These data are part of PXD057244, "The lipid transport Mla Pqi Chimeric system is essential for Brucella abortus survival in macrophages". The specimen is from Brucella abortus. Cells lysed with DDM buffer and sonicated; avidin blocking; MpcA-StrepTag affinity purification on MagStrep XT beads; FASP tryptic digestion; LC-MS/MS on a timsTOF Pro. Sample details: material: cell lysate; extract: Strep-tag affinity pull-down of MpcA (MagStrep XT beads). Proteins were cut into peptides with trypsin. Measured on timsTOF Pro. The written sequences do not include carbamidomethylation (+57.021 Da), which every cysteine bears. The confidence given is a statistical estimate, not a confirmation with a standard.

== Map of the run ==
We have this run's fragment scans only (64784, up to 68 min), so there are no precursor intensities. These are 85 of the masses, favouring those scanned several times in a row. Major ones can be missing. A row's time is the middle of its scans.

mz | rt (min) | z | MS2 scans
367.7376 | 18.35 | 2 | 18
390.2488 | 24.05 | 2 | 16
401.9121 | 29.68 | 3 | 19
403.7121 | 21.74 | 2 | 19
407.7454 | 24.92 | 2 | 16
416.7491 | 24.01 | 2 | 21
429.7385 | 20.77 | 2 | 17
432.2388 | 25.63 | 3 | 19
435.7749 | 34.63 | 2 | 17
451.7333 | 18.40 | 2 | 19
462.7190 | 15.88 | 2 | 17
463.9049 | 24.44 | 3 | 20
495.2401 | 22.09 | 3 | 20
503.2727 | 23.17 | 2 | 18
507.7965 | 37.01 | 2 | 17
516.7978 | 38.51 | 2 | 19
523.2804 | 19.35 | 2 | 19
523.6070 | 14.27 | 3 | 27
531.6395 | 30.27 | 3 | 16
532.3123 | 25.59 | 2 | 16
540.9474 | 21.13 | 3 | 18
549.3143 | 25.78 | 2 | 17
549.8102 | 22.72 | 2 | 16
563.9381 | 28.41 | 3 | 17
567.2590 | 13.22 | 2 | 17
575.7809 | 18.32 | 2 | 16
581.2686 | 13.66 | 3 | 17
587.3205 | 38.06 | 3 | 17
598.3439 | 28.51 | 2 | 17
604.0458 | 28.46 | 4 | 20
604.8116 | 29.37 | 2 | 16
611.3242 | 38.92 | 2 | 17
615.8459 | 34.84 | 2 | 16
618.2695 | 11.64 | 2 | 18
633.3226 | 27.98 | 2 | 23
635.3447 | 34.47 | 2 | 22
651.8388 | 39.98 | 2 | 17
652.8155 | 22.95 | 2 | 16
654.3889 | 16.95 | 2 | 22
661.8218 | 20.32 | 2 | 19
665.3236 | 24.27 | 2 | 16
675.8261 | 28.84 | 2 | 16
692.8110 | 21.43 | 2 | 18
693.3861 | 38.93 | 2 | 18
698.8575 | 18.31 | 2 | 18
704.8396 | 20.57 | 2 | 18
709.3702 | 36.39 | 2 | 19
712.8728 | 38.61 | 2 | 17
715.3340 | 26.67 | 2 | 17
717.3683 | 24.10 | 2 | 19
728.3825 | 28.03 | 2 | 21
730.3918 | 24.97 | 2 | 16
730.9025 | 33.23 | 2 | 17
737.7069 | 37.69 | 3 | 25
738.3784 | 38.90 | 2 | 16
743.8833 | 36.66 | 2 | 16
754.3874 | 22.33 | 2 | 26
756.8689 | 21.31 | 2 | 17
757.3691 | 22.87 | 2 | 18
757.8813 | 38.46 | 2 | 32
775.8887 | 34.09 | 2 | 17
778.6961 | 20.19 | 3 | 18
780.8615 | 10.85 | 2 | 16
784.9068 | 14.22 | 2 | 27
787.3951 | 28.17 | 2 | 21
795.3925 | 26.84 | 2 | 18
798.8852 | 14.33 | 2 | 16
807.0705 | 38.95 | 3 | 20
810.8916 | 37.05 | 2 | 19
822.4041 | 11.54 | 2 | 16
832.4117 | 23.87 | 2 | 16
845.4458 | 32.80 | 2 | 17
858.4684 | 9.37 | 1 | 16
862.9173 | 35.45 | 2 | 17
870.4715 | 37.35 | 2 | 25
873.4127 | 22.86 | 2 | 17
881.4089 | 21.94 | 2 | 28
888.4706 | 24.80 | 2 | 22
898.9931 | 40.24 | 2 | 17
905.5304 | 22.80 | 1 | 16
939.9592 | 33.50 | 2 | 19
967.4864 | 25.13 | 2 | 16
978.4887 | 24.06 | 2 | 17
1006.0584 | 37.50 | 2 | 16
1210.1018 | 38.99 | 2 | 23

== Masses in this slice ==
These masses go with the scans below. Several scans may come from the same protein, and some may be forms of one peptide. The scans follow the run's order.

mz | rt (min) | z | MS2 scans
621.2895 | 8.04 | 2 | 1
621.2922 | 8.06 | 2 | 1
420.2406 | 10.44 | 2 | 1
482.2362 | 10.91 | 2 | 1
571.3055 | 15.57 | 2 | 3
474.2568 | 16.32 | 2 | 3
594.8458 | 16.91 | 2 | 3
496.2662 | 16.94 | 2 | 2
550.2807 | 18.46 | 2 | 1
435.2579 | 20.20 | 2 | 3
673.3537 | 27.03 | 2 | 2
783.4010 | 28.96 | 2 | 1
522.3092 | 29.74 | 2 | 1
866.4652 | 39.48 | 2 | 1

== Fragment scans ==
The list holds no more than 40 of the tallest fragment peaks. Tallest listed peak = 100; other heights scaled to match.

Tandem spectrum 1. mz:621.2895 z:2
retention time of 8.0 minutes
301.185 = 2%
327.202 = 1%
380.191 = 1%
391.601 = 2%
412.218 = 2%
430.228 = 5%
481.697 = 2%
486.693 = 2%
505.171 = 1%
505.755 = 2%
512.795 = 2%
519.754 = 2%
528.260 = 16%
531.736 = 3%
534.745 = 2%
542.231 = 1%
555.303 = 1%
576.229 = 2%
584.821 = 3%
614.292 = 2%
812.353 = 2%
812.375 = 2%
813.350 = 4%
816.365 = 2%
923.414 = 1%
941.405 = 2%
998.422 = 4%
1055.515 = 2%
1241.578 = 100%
Fragment ions:
precursor 1241.578
y10 2+ 528.260
y4 430.228
b10 998.422
b9 941.405
y3 301.185
b8 812.353
y4-H2O 412.218
y10 1055.515
y10-NH3 2+ 519.754
Best match: GEPAADRDEGPK
Reliability: fairly confident, 90%
Alternatives: n/a
Protein: ABC transporter, ATP-binding protein (BruAb1_0711, Q57E48)

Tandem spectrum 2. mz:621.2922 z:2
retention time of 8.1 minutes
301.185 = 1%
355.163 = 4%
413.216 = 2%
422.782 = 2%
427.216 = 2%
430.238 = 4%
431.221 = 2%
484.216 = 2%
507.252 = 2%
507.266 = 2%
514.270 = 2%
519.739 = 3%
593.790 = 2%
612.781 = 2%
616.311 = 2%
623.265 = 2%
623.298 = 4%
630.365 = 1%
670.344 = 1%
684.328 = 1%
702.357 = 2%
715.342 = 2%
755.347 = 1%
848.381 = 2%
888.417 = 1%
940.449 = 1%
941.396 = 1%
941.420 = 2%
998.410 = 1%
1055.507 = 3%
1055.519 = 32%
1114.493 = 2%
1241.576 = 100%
The same precursor as scan 1 and at about the same time. Shared peaks include that scan's b9, b10, y3, y4 and y10.
Fragment ions:
precursor 1241.576
y4 430.238
b4 355.163
y10 1055.507
y10-NH3 2+ 519.739
precursor-NH3 2+ 612.781
y9-NH3 941.420
y9-H2O 940.449
b10 998.410
b9 941.396
y3 301.185
y6-NH3 684.328
Best match: GEPAADRDEGPK
Reliability: fairly confident, 90%
Alternatives: n/a
Protein: ABC transporter, ATP-binding protein (BruAb1_0711, Q57E48)

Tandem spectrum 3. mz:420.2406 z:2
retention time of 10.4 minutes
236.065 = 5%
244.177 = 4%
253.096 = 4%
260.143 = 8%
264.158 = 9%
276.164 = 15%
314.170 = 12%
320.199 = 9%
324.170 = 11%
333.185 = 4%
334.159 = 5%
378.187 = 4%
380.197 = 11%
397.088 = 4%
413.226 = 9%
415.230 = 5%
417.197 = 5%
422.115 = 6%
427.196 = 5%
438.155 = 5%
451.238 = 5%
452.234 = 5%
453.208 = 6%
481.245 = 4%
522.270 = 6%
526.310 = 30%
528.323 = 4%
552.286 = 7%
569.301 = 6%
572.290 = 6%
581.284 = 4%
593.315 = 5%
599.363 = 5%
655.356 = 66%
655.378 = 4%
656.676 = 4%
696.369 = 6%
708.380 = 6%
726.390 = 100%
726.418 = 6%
Fragment ions:
y6 726.390
y5 655.356
y4 526.310
y2 276.164
b3 314.170
y3 413.226
y6-H2O 708.380
b6 2+ 333.185
Best match: IAEIHTR
Reliability: confident, 99%
Alternatives: n/a
Protein: ABC transporter, ATP-binding protein (BruAb1_0711, Q57E48)

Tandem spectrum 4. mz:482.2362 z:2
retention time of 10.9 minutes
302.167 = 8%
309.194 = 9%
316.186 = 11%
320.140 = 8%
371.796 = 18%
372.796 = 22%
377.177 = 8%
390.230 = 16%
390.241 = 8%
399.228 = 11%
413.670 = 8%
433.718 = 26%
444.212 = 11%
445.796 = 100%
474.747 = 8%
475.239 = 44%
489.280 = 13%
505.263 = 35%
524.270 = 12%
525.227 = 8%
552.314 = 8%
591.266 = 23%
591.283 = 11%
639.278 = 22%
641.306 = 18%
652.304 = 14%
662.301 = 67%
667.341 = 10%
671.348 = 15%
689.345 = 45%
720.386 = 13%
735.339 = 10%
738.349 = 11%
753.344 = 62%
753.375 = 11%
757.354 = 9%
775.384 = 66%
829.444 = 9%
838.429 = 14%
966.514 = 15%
Fragment ions:
y6 662.301
y7 775.384
y5 591.266
y4-H2O 444.212
b3 302.167
Best match: STLAEAEDK
Reliability: fairly confident, 90%
Alternatives: n/a
Protein: ABC transporter, ATP-binding protein (BruAb1_0711, Q57E48)

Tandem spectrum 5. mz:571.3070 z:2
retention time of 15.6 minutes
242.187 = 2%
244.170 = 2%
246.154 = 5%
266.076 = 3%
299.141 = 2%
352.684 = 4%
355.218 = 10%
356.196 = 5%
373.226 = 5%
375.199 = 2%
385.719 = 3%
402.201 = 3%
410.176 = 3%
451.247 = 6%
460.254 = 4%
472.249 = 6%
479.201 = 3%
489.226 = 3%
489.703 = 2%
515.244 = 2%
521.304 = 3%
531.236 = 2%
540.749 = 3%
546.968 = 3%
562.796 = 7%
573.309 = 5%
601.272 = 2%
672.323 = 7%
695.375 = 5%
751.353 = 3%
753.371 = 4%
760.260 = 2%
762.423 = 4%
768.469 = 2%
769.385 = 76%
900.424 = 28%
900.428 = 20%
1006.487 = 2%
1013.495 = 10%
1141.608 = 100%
Fragment ions:
precursor 1141.608
y7 769.385
y8 900.424
b3-H2O 355.218
y9 1013.495
precursor-NH3 2+ 562.796
y6 672.323
y4 472.249
b3 373.226
y2 246.154
b3-NH3 356.196
b2 242.187
y3 375.199
Best match: KLMPAEPEAR
Reliability: confident, 99%
Alternatives: n/a
Protein: ABC transporter, ATP-binding protein (BruAb1_0711, Q57E48)

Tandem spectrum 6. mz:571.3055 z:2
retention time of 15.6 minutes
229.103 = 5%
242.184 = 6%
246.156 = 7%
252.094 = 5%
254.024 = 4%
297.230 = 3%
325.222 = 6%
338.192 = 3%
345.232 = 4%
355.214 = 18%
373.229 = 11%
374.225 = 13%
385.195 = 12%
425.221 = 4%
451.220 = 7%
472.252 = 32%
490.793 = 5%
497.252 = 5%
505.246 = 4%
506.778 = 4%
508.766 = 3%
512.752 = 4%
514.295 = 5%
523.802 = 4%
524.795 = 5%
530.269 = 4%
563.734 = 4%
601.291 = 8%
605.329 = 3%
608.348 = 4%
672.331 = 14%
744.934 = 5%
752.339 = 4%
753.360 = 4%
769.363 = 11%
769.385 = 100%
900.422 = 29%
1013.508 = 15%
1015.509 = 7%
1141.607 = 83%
The same precursor as scan 5 and at about the same time. The peaks in common include that scan's b2, b3, y2, y4, y6, y7, y8 and y9.
Fragment ions:
y7 769.385
precursor 1141.607
y4 472.252
y8 900.422
b3-H2O 355.214
y9 1013.508
y6 672.331
y7 2+ 385.195
b3 373.229
y5 601.291
y2 246.156
b2 242.184
a3 345.232
Best match: KLMPAEPEAR
Reliability: confident, 99%
Alternatives: n/a
Protein: ABC transporter, ATP-binding protein (BruAb1_0711, Q57E48)

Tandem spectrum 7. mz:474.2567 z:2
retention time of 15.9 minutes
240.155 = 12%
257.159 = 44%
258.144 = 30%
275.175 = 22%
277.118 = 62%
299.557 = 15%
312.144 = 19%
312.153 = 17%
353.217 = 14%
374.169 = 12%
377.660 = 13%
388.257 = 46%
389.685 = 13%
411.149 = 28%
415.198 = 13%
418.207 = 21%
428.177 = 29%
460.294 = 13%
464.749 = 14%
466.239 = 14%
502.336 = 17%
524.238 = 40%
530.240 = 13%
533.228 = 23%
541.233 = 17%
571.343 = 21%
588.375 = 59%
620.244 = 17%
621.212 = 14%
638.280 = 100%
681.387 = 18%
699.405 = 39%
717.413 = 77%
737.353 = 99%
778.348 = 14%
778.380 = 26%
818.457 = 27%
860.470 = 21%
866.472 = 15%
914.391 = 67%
Fragment ions:
y6 717.413
y5 588.375
y3 388.257
y6-H2O 699.405
y2-NH3 258.144
y7 818.457
y2 275.175
y5-NH3 571.343
Best match: ETESLIQK
Reliability: confident, 99%
Alternatives: n/a
Protein: ABC transporter, ATP-binding protein (BruAb1_0711, Q57E48)

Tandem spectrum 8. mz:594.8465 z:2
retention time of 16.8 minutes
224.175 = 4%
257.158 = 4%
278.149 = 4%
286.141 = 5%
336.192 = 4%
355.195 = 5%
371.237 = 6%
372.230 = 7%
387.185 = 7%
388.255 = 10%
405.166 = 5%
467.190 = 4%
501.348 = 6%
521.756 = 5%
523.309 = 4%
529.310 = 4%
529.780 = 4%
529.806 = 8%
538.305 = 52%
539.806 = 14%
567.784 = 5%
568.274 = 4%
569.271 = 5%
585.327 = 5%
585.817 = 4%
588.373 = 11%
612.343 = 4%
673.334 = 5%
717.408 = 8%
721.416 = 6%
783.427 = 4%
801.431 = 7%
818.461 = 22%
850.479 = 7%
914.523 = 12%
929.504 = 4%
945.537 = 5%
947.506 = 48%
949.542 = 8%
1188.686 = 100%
Compared with scan 7, the neutral mass is about 241.18 Da heavier. The peaks in common include that scan's y3, y5, y6 and y7.
Fragment ions:
precursor 1188.686
y9 2+ 538.305
y8 947.506
y7 818.461
b8 914.523
y5 588.373
y3 388.255
y6 717.408
b7 801.431
y4 501.348
b7-H2O 783.427
b2-H2O 224.175
y8-H2O 929.504
Best match: IKETESLIQK
Reliability: confident, 99%
Alternatives: n/a
Protein: ABC transporter, ATP-binding protein (BruAb1_0711, Q57E48)

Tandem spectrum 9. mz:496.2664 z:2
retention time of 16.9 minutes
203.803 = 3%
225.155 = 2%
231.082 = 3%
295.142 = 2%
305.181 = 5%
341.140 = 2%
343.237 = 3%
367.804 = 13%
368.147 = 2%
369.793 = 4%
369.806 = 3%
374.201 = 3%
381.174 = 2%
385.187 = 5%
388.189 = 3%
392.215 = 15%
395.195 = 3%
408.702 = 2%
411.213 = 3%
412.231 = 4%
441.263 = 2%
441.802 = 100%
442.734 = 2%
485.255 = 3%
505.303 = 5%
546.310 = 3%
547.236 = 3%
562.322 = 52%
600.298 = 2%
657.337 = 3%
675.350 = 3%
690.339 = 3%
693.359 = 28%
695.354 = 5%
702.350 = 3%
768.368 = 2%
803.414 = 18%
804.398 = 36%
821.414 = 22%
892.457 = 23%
Fragment ions:
y6 562.322
y8-NH3 804.398
y7 693.359
y9 892.457
y8 821.414
y8-H2O 803.414
y4 392.215
y5 505.303
y3 305.181
y8 2+ 411.213
y4-H2O 374.201
y7-H2O 675.350
Best match: VAQMGLSTGK
Reliability: confident, 99%
Alternatives: n/a
Protein: ABC transporter, ATP-binding protein (BruAb1_0711, Q57E48)

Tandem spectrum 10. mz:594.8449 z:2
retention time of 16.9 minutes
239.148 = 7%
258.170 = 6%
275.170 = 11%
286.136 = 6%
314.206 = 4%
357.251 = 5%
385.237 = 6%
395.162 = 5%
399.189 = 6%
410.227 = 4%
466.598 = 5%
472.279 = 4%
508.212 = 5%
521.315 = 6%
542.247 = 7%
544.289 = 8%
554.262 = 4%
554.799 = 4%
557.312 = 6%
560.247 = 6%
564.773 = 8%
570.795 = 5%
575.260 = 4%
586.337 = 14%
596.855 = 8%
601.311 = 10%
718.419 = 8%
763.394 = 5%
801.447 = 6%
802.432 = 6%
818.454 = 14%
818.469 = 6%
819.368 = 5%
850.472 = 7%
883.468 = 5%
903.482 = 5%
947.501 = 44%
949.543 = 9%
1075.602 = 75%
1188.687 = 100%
Same precursor as scan 8 and at about the same time. Recurring here: scan 8's b7, y7 and y8.
Fragment ions:
precursor 1188.687
y9 1075.602
y8 947.501
precursor-NH3 2+ 586.337
y2 275.170
b5 601.311
b7 801.447
y7 818.469
int(SLI) 314.206
b4 472.279
Best match: IKETESLIQK
Reliability: confident, 99%
Alternatives: n/a
Protein: ABC transporter, ATP-binding protein (BruAb1_0711, Q57E48)

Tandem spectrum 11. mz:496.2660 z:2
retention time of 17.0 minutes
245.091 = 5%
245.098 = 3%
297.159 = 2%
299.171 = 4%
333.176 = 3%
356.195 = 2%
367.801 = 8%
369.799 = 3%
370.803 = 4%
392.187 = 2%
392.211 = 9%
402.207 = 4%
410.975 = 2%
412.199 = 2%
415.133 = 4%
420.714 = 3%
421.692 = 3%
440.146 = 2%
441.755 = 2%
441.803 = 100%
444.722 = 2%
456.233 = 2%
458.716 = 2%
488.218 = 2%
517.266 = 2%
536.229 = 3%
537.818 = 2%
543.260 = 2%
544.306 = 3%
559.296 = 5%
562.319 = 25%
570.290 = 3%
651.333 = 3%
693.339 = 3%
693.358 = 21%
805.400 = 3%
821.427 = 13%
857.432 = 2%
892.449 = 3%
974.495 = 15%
Same precursor as scan 9 and at about the same time. Recurring here: that scan's y4, y6, y7, y8 and y9.
Fragment ions:
y6 562.319
y7 693.358
y8 821.427
y4 392.211
y8-H2O 2+ 402.207
b3 299.171
y6-H2O 544.306
y9 892.449
b4-H2O 412.199
Best match: VAQMGLSTGK
Reliability: confident, 99%
Alternatives: n/a
Protein: ABC transporter, ATP-binding protein (BruAb1_0711, Q57E48)

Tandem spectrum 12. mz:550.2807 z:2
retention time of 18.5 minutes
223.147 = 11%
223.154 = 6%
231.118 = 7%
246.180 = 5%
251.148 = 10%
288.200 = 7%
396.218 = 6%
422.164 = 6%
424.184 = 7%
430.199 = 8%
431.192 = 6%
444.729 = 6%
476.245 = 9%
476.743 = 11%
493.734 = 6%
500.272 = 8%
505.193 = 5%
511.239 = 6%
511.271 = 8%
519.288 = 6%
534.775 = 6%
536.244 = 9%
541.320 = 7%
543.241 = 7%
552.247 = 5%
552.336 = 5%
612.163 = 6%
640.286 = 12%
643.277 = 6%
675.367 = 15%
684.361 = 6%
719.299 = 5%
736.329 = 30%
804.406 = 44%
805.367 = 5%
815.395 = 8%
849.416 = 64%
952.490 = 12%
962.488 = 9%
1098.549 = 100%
Fragment ions:
y6 736.329
b2 251.148
y8 962.488
y4 536.244
a2 223.154
y6-NH3 719.299
Best match: HLIEATMER
Reliability: confident, 99%
Alternatives: n/a
Protein: ABC transporter, ATP-binding protein (BruAb1_0711, Q57E48)

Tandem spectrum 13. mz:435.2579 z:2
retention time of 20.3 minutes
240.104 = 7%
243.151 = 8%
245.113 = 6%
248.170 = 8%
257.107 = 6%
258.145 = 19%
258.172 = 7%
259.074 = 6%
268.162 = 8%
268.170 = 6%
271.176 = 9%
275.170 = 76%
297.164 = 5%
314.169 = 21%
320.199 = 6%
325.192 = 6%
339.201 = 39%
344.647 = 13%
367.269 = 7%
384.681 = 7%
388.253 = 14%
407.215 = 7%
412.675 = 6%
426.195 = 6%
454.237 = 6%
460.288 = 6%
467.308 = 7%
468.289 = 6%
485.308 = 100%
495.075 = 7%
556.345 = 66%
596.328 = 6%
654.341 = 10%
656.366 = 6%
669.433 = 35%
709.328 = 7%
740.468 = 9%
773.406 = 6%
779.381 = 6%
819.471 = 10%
Fragment ions:
y4 485.308
y2 275.170
y5 556.345
int(PLQ) 339.201
y6 669.433
b3 314.169
y2-NH3 258.145
y3 388.253
y7 740.468
y4-NH3 468.289
Best match: EALAPLQK
Reliability: confident, 99%
Alternatives: n/a
Protein: ABC transporter, ATP-binding protein (BruAb1_0711, Q57E48)

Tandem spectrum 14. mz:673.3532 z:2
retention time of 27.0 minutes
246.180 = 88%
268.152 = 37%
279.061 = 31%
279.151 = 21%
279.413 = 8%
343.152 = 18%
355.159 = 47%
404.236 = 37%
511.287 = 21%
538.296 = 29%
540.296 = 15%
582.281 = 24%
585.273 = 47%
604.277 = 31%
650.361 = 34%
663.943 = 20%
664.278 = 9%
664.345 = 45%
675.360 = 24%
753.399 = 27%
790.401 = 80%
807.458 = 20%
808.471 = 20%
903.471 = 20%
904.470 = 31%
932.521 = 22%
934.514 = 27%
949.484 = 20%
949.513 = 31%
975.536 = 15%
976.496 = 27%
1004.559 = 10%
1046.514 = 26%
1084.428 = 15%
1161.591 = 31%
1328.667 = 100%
Fragment ions: -
Best match: no confident match

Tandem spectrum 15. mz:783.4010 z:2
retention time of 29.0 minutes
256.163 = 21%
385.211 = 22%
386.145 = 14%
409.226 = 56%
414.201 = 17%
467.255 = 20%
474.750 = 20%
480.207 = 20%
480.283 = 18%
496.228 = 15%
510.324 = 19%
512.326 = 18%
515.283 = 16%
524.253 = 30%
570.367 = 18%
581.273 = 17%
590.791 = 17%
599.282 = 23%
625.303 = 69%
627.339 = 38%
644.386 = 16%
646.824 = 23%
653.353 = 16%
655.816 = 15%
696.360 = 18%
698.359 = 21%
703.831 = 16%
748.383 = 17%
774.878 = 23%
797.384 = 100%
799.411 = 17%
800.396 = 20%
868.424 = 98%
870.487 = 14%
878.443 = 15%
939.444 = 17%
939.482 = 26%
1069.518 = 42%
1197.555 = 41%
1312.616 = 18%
Fragment ions:
y7 797.384
y8 868.424
y5 625.303
y3 409.226
y11 1197.555
b6 627.339
y4 524.253
y9 939.482
precursor-NH3 2+ 774.878
y11 2+ 599.282
y12-H2O 2+ 646.824
b7 698.359
b3 256.163
b5-H2O 480.283
y12 2+ 655.816
Best match: AALLEEAATATDPHR
Reliability: confident, 99%
Alternatives: n/a
Protein: ABC transporter, ATP-binding protein (BruAb1_0711, Q57E48)

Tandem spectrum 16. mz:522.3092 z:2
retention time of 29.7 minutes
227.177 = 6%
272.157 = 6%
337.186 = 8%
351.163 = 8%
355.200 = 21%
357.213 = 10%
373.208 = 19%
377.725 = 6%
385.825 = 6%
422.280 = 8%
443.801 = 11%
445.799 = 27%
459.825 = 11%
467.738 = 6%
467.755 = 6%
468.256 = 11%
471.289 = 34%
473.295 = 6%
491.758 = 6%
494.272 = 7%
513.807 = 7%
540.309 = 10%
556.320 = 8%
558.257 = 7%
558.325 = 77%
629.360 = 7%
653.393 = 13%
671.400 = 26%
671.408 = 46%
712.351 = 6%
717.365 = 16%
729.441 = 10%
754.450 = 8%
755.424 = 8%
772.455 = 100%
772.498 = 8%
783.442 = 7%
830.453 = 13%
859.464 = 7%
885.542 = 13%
Fragment ions:
y7 772.455
y5 558.325
y6 671.408
y4 471.289
b4-H2O 355.200
b4 373.208
y8 885.542
y6-H2O 653.393
y3-NH3 357.213
y5-H2O 540.309
y7-H2O 754.450
y7-NH3 755.424
b3 272.157
y7-H2O 2+ 377.725
Best match: GTLTISPNLK
Reliability: confident, 99%
Alternatives: n/a
Protein: ABC transporter, ATP-binding protein (BruAb1_0711, Q57E48)

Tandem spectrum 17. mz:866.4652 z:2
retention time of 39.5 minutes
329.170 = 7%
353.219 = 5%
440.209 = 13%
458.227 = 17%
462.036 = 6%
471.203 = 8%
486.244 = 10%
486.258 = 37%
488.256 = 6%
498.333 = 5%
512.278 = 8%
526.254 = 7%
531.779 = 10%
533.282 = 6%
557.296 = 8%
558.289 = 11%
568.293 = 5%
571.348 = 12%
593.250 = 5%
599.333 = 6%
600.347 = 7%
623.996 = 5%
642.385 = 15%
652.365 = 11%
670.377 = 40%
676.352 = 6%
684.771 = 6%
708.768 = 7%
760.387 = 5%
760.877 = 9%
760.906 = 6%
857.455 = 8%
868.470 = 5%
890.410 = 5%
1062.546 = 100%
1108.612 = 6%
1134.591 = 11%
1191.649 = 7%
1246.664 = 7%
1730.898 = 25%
Fragment ions:
y10 1062.546
b7 670.377
b5 486.258
a7 642.385
a6 571.348
y11-H2O 2+ 558.289
b7-H2O 652.365
y10 2+ 531.779
precursor-H2O 2+ 857.455
y12 1246.664
b6 599.333
b4-H2O 353.219
y15 2+ 760.387
Best match: VITGDLAPETGSISFPK
Reliability: fairly confident, 90%
Alternatives: n/a
Protein: ABC transporter, ATP-binding protein (BruAb1_0711, Q57E48)

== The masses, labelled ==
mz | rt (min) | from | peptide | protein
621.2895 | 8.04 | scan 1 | GEPAADRDEGPK | ABC transporter, ATP-binding protein (Q57E48)
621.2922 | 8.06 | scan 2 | GEPAADRDEGPK | ABC transporter, ATP-binding protein (Q57E48)
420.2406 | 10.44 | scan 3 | IAEIHTR | ABC transporter, ATP-binding protein (Q57E48)
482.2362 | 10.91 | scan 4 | STLAEAEDK | ABC transporter, ATP-binding protein (Q57E48)
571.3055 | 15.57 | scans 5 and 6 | KLMPAEPEAR | ABC transporter, ATP-binding protein (Q57E48)
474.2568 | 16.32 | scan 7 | ETESLIQK | ABC transporter, ATP-binding protein (Q57E48)
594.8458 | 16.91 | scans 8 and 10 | IKETESLIQK | ABC transporter, ATP-binding protein (Q57E48)
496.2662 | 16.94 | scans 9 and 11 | VAQMGLSTGK | ABC transporter, ATP-binding protein (Q57E48)
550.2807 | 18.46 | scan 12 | HLIEATMER | ABC transporter, ATP-binding protein (Q57E48)
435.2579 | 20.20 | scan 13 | EALAPLQK | ABC transporter, ATP-binding protein (Q57E48)
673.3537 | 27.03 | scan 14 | not assigned | -
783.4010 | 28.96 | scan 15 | AALLEEAATATDPHR | ABC transporter, ATP-binding protein (Q57E48)
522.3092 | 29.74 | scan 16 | GTLTISPNLK | ABC transporter, ATP-binding protein (Q57E48)
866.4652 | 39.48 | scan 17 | VITGDLAPETGSISFPK | ABC transporter, ATP-binding protein (Q57E48)

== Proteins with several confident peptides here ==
- Scans 1, 2, 3, 4, 5, 6, 7, 8, 9, 10, 11, 12, 13, 15, 16 and 17: 12 peptides of ABC transporter, ATP-binding protein (BruAb1_0711, Q57E48). These scans cover residues 46-62, 92-113, 366-375, 399-408, 413-422, 487-495, 524-535, 550-557, 559-568 and 605-613 of its 627 residues.